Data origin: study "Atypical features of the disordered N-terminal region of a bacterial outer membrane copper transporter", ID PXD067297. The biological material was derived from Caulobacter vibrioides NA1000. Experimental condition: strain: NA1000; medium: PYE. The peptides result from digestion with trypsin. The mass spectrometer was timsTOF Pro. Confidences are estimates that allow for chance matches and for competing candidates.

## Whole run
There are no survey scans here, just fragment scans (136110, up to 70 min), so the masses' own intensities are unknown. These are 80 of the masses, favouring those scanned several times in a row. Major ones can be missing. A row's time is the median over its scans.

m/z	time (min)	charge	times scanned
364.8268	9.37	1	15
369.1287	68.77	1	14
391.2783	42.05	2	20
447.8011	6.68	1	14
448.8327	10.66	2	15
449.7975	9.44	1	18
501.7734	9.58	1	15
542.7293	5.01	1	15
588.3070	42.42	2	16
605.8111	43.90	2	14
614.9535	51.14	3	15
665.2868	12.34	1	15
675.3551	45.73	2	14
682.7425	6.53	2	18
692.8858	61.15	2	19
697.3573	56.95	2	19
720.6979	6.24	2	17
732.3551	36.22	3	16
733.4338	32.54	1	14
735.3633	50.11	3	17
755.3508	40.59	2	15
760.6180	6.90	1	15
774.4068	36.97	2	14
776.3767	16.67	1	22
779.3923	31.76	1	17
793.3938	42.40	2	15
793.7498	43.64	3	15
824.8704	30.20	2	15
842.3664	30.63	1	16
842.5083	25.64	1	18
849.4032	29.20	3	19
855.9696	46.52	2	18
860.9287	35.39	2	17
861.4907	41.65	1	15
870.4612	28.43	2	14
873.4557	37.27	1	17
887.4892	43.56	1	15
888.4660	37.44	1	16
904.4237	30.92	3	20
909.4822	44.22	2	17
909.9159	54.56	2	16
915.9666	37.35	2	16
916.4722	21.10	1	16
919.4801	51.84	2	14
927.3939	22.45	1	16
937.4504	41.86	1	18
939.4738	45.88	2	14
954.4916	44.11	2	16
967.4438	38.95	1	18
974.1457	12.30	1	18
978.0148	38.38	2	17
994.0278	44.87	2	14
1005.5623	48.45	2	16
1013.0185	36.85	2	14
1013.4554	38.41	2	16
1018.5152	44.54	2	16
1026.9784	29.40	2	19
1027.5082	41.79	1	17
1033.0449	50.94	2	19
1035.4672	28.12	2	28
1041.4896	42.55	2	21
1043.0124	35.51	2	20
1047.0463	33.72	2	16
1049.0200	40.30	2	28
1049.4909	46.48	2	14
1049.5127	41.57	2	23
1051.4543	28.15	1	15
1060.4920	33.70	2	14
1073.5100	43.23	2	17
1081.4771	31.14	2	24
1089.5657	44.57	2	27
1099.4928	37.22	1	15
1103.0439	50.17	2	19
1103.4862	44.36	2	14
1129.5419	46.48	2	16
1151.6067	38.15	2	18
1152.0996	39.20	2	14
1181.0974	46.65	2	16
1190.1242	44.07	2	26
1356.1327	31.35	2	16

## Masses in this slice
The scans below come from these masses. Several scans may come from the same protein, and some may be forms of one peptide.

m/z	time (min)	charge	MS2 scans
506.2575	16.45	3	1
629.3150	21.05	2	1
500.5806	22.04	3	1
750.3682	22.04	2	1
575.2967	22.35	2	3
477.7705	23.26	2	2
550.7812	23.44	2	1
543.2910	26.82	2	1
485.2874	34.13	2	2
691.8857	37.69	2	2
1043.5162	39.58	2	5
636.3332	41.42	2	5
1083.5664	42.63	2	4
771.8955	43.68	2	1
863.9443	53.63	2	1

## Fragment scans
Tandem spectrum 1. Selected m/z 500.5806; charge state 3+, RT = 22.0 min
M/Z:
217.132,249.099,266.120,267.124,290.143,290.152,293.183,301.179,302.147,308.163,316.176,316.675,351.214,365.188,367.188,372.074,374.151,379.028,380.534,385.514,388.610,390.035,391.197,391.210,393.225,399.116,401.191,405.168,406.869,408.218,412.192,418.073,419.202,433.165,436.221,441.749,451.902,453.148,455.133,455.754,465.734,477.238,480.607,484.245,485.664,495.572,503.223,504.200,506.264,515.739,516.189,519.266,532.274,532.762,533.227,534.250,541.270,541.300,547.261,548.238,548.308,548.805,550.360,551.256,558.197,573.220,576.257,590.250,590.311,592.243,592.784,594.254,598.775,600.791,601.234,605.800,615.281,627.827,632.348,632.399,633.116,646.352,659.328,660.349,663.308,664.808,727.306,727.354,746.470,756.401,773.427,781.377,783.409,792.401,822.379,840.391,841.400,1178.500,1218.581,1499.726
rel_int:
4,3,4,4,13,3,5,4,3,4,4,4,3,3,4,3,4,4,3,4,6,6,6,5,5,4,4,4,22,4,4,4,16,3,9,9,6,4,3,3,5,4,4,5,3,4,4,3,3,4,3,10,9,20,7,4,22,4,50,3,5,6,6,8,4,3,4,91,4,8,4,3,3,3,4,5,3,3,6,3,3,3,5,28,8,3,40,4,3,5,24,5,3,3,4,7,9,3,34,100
Likeliest peptide: [Gln->pyro-Glu]-QAVHQILHGQDDR 0.99
Peak labels:
y2: 290.143
y3: 405.168
y4: 533.227
y4²⁺: 267.124
y5: 590.250
y6: 727.306
y7: 840.391
y8²⁺: 477.238
y9²⁺: 541.270
y10: 1218.581
y10³⁺: 406.869
y11²⁺: 659.328
b4: 419.202
b5: 547.261
b6: 660.349
b7: 773.427
b8²⁺: 455.754
b11²⁺: 605.800
b12²⁺: 663.308
y5-NH3: 573.220
y7-H2O: 822.379
y7-NH3²⁺: 412.192
y9-H2O²⁺: 532.274
y9-NH3²⁺: 532.762
y10-H2O²⁺: 600.791
b4-H2O: 401.191
b7-NH3: 756.401
a5: 519.266
a6: 632.348
prec: 1499.726

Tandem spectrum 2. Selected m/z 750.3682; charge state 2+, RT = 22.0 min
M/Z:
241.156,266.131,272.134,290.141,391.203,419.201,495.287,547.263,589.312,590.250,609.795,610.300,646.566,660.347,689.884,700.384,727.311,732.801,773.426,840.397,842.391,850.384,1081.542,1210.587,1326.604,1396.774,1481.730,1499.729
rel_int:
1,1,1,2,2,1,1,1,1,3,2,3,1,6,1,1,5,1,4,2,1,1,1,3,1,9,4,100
The same neutral mass as scan 1, at another charge and at about the same time. Shared peaks include that scan's b4, b5, b6, b7, y2, y5, y6 and y7.
Likeliest peptide: [Gln->pyro-Glu]-QAVHQILHGQDDR 0.99
Peak labels:
y2: 290.141
y5: 590.250
y6: 727.311
y7: 840.397
y9: 1081.542
y10²⁺: 609.795
b4: 419.201
b5: 547.263
b6: 660.347
b7: 773.426
b11: 1210.587
y2-H2O: 272.134
prec: 1499.729
y10²⁺ iso1: 610.300

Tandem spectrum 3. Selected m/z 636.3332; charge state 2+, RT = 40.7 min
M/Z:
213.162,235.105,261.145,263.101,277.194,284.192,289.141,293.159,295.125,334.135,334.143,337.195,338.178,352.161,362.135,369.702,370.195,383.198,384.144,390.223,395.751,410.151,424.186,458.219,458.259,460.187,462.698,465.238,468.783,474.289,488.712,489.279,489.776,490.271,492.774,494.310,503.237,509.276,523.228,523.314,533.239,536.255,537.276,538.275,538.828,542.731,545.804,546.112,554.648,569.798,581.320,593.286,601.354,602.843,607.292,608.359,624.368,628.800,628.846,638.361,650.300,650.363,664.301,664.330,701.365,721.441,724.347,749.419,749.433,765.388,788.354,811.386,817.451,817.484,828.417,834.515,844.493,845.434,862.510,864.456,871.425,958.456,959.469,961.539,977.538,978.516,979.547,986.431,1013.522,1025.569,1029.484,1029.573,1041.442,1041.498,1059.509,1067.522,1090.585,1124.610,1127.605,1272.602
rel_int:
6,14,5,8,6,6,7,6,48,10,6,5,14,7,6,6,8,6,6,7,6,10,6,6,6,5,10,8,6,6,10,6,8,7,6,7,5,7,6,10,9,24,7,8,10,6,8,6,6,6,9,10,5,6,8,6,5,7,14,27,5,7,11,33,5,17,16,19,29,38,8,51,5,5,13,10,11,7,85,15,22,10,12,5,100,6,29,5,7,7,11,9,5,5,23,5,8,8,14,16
Likeliest peptide: LVTAHGGLIDFE 0.99
Peak labels:
y2: 295.125
y3: 410.151
y9: 958.456
y10: 1059.509
b2: 213.162
b8: 749.433
b9: 862.510
b10: 977.538
b10²⁺: 489.279
b11: 1124.610
y10-H2O: 1041.498
b9-H2O: 844.493
a9: 834.515

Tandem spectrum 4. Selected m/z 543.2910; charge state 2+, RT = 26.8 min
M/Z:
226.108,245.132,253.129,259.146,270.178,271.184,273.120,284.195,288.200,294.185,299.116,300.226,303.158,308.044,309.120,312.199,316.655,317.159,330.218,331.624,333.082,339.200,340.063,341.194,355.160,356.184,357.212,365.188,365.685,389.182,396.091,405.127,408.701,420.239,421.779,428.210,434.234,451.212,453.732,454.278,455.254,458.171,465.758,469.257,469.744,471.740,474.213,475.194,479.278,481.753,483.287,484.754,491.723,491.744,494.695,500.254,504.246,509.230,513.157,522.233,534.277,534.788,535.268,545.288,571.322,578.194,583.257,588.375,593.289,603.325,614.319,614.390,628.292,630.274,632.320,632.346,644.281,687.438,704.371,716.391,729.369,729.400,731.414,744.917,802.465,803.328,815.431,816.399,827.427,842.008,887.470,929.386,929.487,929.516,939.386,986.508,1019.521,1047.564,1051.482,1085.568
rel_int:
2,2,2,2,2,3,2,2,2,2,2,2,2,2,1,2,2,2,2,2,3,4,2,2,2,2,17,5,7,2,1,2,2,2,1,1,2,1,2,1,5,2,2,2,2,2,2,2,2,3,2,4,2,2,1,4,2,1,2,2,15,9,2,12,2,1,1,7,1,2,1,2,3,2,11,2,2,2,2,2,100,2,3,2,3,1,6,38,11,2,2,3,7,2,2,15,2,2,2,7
Likeliest peptide: VGLSPSPC[Carbamidomethyl]LR 0.99
Peak labels:
y2: 288.200
y4: 545.288
y5: 632.320
y6: 729.369
y6²⁺: 365.188
y7: 816.399
y7²⁺: 408.701
y8: 929.487
y9: 986.508
b3: 270.178
b4: 357.212
y5-H2O: 614.319
y6-H2O²⁺: 356.184
y9-H2O²⁺: 484.754
b4-H2O: 339.200
prec-H2O²⁺: 534.277
prec-NH3²⁺: 534.788
prec: 1085.568

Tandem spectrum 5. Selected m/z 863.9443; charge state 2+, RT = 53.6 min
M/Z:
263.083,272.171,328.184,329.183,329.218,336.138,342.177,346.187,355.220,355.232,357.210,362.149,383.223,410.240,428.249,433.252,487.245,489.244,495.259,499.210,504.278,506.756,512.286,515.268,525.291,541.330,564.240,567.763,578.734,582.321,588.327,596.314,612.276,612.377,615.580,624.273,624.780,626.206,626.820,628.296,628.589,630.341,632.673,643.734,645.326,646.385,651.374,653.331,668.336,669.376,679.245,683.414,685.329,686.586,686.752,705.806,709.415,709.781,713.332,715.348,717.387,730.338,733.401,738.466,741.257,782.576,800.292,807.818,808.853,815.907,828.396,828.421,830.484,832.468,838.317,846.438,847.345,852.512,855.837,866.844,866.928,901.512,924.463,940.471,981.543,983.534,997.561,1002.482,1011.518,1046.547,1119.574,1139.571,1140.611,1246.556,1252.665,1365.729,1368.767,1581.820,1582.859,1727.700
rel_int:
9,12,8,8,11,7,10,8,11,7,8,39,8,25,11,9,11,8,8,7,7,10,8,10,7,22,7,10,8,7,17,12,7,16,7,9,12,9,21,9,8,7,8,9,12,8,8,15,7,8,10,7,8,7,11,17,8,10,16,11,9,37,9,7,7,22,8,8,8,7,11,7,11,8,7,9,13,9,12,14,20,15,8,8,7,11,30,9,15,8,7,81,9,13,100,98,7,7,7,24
Likeliest peptide: TGASAVDQPLAQLIVDE 0.99
Peak labels:
y2: 263.083
y3: 362.149
y5: 588.327
y9: 997.561
b6: 487.245
b8: 730.338
b10: 940.471
b11: 1011.518
b12: 1139.571
b13: 1252.665
b14: 1365.729
internal ASAV: 329.183
internal QLI: 355.232
internal QPLA: 410.240

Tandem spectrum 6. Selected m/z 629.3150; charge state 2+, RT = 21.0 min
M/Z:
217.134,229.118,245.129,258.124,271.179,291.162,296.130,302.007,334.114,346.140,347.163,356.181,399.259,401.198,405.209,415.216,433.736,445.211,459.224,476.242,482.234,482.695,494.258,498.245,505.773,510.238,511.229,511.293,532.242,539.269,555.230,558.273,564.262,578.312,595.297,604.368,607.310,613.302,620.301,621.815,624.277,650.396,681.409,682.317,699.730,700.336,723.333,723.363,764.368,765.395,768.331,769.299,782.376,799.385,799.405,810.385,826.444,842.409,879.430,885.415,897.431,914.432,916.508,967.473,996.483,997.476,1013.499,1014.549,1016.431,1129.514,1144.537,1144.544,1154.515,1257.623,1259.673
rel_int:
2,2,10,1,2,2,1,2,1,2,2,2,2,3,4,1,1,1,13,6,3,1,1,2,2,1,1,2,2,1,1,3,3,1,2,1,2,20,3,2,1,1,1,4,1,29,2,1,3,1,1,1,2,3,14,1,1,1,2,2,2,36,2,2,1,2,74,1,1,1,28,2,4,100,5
Likeliest peptide: LMVDVSHANSGK 0.65 or IMVDVSHANSGK 0.35
These differ only by I and L, which have the same mass.
Peak labels, taking the likeliest candidate:
y3: 291.162
y4: 405.209
y5: 476.242
y6: 613.302
y7: 700.336
y8: 799.405
y9: 914.432
y10: 1013.499
y11: 1144.544
b2: 245.129
b4: 459.224
b7: 782.376
b9: 967.473
y6-H2O: 595.297
y7-H2O: 682.317
y10-NH3: 996.483
y10-H2O²⁺: 498.245
y11-NH3²⁺: 564.262
b7-H2O: 764.368
a2: 217.134
prec-H2O²⁺: 620.301
prec: 1257.623
internal MVD: 346.140
internal MVDV: 445.211

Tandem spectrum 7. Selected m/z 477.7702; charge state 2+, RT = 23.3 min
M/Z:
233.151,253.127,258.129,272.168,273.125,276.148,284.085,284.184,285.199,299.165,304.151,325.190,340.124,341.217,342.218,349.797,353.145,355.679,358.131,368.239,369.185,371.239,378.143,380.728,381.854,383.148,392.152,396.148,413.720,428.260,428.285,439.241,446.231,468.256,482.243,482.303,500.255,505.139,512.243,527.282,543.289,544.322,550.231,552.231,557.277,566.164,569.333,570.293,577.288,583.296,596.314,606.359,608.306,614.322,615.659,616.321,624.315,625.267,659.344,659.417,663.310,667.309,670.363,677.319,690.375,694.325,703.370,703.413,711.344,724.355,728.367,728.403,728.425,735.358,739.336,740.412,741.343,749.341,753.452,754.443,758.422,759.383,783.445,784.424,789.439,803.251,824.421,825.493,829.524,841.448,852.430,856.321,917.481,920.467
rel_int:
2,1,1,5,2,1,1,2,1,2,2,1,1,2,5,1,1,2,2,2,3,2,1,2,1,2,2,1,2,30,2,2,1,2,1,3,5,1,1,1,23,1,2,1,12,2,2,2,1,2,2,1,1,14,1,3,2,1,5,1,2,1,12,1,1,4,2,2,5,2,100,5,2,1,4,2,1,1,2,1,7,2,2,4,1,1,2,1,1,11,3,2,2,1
Likeliest peptide: LINADGVPR 0.99
Peak labels:
y2: 272.168
y3: 371.239
y4: 428.260
y5: 543.289
y6: 614.322
y7: 728.367
y8: 841.448
b3: 341.217
b5: 527.282
y6-H2O: 596.314
y7-NH3: 711.344
y7-H2O²⁺: 355.679
y8-NH3: 824.421
Looks chimeric with: AVILGGGPNR, 2+, precursor 477.28. Ions: y5 500.255, y6 557.277, y7 670.363, y8 783.445

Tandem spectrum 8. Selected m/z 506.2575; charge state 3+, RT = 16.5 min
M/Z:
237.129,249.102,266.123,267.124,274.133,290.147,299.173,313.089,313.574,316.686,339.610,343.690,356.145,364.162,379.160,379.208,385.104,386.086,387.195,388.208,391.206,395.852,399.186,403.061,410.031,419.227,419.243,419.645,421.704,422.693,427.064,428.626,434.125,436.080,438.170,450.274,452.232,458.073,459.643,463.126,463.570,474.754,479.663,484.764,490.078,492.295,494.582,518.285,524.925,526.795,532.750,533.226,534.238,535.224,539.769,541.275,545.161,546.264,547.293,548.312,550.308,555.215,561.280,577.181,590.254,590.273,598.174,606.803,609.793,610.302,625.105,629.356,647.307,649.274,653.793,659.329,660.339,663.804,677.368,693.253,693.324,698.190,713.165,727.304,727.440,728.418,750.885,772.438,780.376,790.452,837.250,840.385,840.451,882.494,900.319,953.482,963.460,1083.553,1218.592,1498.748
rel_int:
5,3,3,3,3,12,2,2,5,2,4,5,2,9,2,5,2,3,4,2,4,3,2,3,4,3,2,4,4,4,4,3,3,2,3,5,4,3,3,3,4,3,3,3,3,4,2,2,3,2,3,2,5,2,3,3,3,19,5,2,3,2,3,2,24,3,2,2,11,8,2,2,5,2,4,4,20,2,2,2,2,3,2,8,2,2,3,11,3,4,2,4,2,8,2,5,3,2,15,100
Compared with scan 2, the neutral mass is about 17.03 Da heavier. Recurring here: scan 2's y2, y5, y6, y7 and y10²⁺. Shifted by that mass: scan 2's b6 to 677.368, b7 to 790.452.
Likeliest peptide: QAVHQILHGQDDR 0.99
Peak labels:
y2: 290.147
y4: 533.226
y4²⁺: 267.124
y5: 590.254
y6: 727.304
y6²⁺: 364.162
y7: 840.385
y8: 953.482
y9²⁺: 541.275
y10: 1218.592
y10²⁺: 609.793
y11²⁺: 659.329
y12³⁺: 463.570
b3: 299.173
b6: 677.368
b7: 790.452
y9-NH3²⁺: 532.750
b5-NH3²⁺: 274.133
b6-NH3: 660.339
b7-H2O: 772.438
internal HQI: 379.208
internal HGQD: 438.170
internal HQIL: 492.295

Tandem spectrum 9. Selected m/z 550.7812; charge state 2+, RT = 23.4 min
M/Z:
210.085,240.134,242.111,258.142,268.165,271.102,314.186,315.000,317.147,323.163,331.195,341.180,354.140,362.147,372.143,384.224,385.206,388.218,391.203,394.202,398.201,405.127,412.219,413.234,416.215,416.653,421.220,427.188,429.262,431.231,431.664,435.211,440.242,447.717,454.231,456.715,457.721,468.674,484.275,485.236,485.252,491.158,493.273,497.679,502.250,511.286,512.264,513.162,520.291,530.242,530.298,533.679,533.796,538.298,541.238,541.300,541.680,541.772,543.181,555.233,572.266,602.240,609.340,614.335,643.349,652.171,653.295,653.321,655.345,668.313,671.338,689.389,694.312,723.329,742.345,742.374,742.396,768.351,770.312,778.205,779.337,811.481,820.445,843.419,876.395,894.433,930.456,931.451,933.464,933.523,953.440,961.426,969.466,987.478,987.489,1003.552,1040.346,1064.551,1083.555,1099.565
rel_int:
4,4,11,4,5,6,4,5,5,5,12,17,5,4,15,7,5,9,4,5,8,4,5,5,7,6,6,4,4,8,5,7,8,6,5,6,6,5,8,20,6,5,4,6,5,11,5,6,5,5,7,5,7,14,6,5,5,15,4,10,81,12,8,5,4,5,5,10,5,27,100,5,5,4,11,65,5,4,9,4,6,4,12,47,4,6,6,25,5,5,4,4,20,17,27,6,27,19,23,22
Likeliest peptide: LGSTAVSITHD 0.99
Peak labels:
y2: 271.102
y4: 485.236
y5: 572.266
y6: 671.338
y7: 742.374
y8: 843.419
y9: 930.456
y10: 987.478
b3: 258.142
y3-H2O: 354.140
y6-H2O: 653.321
y10-H2O: 969.466
b3-H2O: 240.134
b4-H2O: 341.180
b5-H2O: 412.219
b6-H2O: 511.286
prec-H2O²⁺: 541.772
internal GSTA: 317.147

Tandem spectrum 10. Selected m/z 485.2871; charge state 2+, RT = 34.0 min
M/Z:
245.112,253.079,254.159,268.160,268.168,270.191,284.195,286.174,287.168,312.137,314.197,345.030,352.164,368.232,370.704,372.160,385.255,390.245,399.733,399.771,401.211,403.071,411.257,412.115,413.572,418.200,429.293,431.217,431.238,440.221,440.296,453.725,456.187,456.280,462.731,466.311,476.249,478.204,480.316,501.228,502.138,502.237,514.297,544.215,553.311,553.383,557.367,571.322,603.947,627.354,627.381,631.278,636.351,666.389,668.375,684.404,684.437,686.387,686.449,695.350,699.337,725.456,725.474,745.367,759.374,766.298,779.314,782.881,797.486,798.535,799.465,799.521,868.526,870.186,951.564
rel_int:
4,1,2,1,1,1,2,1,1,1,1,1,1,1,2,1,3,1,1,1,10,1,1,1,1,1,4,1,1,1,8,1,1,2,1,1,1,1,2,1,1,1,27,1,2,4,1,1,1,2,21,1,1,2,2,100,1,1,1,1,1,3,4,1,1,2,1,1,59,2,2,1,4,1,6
Likeliest peptide: TALGLLRPE 0.99
Peak labels:
y2: 245.112
y3: 401.211
y4: 514.297
y5: 627.381
y5²⁺: 314.197
y6: 684.404
y7: 797.486
y8: 868.526
b3: 286.174
b5: 456.280
b7: 725.474
y6-H2O: 666.389
y7-H2O²⁺: 390.245
b3-H2O: 268.168
internal RP: 254.159
internal LR: 270.191
internal LGL: 284.195
internal GLLR: 440.296

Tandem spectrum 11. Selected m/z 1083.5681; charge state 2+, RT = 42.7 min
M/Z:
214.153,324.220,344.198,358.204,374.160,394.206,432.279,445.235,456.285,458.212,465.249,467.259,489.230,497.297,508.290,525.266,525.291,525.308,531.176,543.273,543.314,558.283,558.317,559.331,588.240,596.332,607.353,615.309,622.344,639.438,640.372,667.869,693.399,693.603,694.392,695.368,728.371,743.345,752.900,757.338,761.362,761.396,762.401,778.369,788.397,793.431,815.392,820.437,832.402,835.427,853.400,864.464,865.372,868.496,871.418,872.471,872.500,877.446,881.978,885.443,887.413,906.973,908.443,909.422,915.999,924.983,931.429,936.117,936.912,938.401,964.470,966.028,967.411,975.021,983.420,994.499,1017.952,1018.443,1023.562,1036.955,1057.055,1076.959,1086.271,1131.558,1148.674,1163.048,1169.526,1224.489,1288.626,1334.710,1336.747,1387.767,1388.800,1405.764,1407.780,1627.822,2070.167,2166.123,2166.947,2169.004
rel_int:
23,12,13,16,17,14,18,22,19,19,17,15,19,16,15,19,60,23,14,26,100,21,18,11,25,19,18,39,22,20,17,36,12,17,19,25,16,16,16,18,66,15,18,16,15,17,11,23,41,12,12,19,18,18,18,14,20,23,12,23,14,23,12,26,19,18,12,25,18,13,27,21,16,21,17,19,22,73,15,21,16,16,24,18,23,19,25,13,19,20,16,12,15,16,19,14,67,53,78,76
Likeliest peptide: LQTLSPPAQVIGEAPATSSVAE 0.85
Peak labels:
y8: 761.362
y9: 832.402
y12: 1131.558
b4: 456.285
b5: 543.314
b6: 640.372
b11: 1148.674
b13: 1334.710
b14: 1405.764
y8-H2O: 743.345
b5-H2O: 525.308
b6-H2O: 622.344
b14-H2O: 1387.767
a2: 214.153
prec: 2166.123

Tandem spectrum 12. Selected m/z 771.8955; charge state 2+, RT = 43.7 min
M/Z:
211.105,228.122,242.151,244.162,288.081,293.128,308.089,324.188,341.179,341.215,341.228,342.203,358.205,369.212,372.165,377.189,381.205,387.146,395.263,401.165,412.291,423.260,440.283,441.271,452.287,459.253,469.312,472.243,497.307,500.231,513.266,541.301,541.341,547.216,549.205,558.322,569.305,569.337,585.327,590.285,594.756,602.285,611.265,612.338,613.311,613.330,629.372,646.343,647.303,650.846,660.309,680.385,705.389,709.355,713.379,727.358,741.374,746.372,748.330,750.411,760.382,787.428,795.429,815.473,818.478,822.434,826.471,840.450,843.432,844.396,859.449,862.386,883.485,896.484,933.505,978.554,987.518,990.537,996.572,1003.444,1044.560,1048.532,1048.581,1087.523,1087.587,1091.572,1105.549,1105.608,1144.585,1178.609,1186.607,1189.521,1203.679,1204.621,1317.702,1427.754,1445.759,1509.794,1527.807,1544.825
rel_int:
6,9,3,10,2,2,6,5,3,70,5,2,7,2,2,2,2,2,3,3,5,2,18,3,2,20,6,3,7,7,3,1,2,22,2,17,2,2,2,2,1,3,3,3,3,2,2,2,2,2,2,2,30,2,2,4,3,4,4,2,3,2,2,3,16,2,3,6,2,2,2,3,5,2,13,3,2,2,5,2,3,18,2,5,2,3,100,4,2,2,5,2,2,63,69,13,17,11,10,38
Likeliest peptide: VLLDVSAQGLPAAC[Carbamidomethyl]E 0.70
Peak labels:
y2: 308.089
y5: 547.216
y6: 660.309
y10: 1003.444
b4: 441.271
b8: 826.471
b9: 883.485
b10: 996.572
b4-H2O: 423.260
b7-H2O: 680.385
b10-H2O: 978.554

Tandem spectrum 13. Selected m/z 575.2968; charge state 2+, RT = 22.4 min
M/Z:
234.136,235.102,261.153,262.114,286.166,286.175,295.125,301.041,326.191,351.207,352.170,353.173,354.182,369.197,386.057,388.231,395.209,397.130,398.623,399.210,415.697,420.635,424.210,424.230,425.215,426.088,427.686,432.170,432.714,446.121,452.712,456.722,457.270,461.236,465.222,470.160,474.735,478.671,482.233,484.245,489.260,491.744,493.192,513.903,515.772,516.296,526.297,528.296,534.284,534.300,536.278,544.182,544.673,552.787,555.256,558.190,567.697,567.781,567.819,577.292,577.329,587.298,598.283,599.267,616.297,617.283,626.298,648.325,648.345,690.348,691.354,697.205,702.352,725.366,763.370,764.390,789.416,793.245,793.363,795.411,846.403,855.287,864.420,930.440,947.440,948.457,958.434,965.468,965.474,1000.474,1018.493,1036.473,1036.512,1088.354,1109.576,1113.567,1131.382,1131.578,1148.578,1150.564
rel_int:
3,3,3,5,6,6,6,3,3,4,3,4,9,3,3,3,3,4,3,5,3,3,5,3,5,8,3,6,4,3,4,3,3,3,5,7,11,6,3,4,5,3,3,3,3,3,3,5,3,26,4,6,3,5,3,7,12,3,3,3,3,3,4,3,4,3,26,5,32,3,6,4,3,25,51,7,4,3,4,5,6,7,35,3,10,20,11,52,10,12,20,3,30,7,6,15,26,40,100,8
Likeliest peptide: LATTDNPYVR 0.99
Peak labels:
y4: 534.300
y5: 648.345
y6: 763.370
y7: 864.420
y7²⁺: 432.714
y8: 965.468
y9: 1036.512
b3: 286.175
b6: 616.297
y4-H2O: 516.296
y7-H2O: 846.403
y8-H2O: 947.440
y8-NH3: 948.457
y9-H2O: 1018.493
b5-H2O: 484.245
b6-H2O: 598.283
b6-NH3: 599.267
b9-NH3: 958.434
internal TTDN: 432.170

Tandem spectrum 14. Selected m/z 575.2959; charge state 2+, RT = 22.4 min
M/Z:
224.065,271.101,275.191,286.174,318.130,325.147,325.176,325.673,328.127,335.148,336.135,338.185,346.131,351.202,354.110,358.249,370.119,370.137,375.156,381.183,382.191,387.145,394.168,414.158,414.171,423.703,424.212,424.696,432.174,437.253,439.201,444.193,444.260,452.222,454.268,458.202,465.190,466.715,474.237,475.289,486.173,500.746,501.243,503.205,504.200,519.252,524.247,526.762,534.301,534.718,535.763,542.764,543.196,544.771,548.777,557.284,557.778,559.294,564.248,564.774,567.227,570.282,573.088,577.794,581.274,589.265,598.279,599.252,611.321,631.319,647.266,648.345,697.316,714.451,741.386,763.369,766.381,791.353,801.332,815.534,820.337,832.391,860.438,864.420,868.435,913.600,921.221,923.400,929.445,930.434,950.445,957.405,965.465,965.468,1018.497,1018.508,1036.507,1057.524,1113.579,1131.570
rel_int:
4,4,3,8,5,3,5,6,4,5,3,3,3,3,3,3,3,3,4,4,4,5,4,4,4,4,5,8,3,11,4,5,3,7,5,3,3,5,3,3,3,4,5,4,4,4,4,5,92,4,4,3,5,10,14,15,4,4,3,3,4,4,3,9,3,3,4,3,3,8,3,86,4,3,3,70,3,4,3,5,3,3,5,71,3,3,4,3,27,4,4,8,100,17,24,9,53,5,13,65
The same precursor as scan 13 and at about the same time. Shared peaks include scan 13's b3, y4, y5, y6, y7, y8 and y9.
Likeliest peptide: LATTDNPYVR 0.99
Peak labels:
y3: 437.253
y4: 534.301
y5: 648.345
y6: 763.369
y6²⁺: 382.191
y7: 864.420
y8: 965.468
y9: 1036.507
b3: 286.174
y5-NH3: 631.319
y7-H2O²⁺: 423.703
y8-H2O²⁺: 474.237
y9-H2O: 1018.497
b6-H2O: 598.279
internal TTD: 318.130
internal TTDN: 432.174

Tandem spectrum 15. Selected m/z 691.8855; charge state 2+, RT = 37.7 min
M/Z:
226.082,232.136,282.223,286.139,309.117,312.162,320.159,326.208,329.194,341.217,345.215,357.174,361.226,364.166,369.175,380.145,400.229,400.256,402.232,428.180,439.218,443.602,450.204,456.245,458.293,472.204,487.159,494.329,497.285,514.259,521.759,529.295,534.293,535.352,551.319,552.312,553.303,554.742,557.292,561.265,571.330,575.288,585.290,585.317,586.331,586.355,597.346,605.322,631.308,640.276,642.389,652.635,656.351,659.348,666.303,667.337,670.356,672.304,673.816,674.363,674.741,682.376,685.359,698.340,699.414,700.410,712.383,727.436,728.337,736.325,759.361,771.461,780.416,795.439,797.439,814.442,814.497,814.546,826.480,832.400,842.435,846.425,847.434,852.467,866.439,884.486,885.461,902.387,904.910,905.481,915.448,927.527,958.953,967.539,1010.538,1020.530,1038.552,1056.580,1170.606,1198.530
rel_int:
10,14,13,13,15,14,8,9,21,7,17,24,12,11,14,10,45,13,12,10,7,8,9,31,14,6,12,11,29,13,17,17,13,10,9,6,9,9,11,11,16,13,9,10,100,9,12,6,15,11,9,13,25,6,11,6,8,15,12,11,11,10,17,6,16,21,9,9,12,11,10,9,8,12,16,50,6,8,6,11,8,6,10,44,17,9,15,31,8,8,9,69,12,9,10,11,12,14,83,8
Likeliest peptide: VLDQLDLSVAPGR 0.99
Peak labels:
y2: 232.136
y3: 329.194
y4: 400.229
y6: 586.331
y7: 699.414
y8: 814.442
y9: 927.527
y11: 1170.606
b4: 456.245
b7: 797.439
y3-NH3: 312.162
y10-NH3: 1038.552
b4-NH3: 439.218
b5-H2O: 551.319
b6-NH3: 667.337
b7-NH3: 780.416
internal LDQ: 357.174
internal DQLD: 472.204

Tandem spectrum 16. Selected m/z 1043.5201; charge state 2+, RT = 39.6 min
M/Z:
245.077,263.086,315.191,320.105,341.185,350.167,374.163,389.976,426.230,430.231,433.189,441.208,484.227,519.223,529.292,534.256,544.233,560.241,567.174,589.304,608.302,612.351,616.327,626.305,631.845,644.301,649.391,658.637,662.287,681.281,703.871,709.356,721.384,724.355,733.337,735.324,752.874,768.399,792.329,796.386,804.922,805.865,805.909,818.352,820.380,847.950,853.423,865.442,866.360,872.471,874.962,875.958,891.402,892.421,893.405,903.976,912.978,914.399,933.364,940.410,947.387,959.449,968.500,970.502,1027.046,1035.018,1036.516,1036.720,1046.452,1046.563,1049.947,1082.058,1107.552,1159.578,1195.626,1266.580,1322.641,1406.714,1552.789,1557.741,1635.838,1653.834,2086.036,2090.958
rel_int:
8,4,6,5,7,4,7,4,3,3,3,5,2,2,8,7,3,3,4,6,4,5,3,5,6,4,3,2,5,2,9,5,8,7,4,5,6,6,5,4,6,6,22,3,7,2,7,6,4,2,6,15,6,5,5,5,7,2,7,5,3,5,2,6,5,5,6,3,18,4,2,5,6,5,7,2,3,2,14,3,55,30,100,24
Likeliest peptide: LGSTAVSITHDLASAQTIGDE 0.99
Peak labels:
y2: 263.086
y3: 320.105
y4: 433.189
y6: 662.287
y7: 733.337
y8: 820.380
y9: 891.402
y15: 1557.741
b5: 430.231
b6: 529.292
b7: 616.327
b12: 1195.626
b16: 1552.789
b17: 1653.834
y2-H2O: 245.077
y6-H2O: 644.301
b4-H2O: 341.185
b12-H2O²⁺: 589.304
b15-H2O: 1406.714
b15-H2O²⁺: 703.871
b16-NH3²⁺: 768.399
b17-H2O: 1635.838
b18-H2O²⁺: 874.962
b19-NH3²⁺: 903.976
prec-NH3²⁺: 1035.018

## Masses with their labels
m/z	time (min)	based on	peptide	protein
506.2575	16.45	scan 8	QAVHQILHGQDDR	Phospho-2-dehydro-3-deoxyheptonate aldolase (A0A0H3C6M7)
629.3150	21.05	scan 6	LMVDVSHANSGK (I or L uncertain)	Phospho-2-dehydro-3-deoxyheptonate aldolase (A0A0H3C6M7)
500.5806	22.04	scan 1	[Gln->pyro-Glu]-QAVHQILHGQDDR	Phospho-2-dehydro-3-deoxyheptonate aldolase (A0A0H3C6M7)
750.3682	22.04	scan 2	[Gln->pyro-Glu]-QAVHQILHGQDDR	Phospho-2-dehydro-3-deoxyheptonate aldolase (A0A0H3C6M7)
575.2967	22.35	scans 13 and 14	LATTDNPYVR	Organic solvent resistance transport system ATP-binding protein (A0A0H3CG33)
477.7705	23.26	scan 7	LINADGVPR	Organic solvent resistance transport system ATP-binding protein (A0A0H3CG33)
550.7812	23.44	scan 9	LGSTAVSITHD	Organic solvent resistance transport system ATP-binding protein (A0A0H3CG33)
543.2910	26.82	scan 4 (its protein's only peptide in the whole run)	VGLSPSPC[Carbamidomethyl]LR	AsnC-family transcriptional regulator (A0A0H3C9J5) (rests on one peptide)
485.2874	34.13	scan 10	TALGLLRPE	Organic solvent resistance transport system ATP-binding protein (A0A0H3CG33)
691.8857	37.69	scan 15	VLDQLDLSVAPGR	Organic solvent resistance transport system ATP-binding protein (A0A0H3CG33)
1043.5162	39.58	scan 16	LGSTAVSITHDLASAQTIGDE	Organic solvent resistance transport system ATP-binding protein (A0A0H3CG33)
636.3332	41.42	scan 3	LVTAHGGLIDFE	histidine kinase (A0A0H3C7H1)
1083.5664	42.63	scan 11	LQTLSPPAQVIGEAPATSSVAE	Phospho-2-dehydro-3-deoxyheptonate aldolase (A0A0H3C6M7)
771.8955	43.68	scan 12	VLLDVSAQGLPAAC[Carbamidomethyl]E (uncertain)	Phospho-2-dehydro-3-deoxyheptonate aldolase (A0A0H3C6M7), if the peptide is right
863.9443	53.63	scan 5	TGASAVDQPLAQLIVDE	histidine kinase (A0A0H3C7H1)

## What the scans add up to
- Scans 1, 2, 6, 8 and 11: 3 peptides of Phospho-2-dehydro-3-deoxyheptonate aldolase (CCNA_01463, A0A0H3C6M7). These scans cover residues 24-45, 52-64 and 273-284 of its 369 residues. Scan 12 may belong here too.
- Scans 3 and 5: 2 peptides of histidine kinase (CCNA_01814, A0A0H3C7H1). These scans cover residues 164-180 and 337-348 of its 373 residues.
- Scans 7, 9, 10, 13, 14, 15 and 16: 6 peptides of Organic solvent resistance transport system ATP-binding protein (CCNA_03810, A0A0H3CG33). These scans cover residues 22-34, 52-60, 109-117, 194-214 and 232-241 of its 256 residues.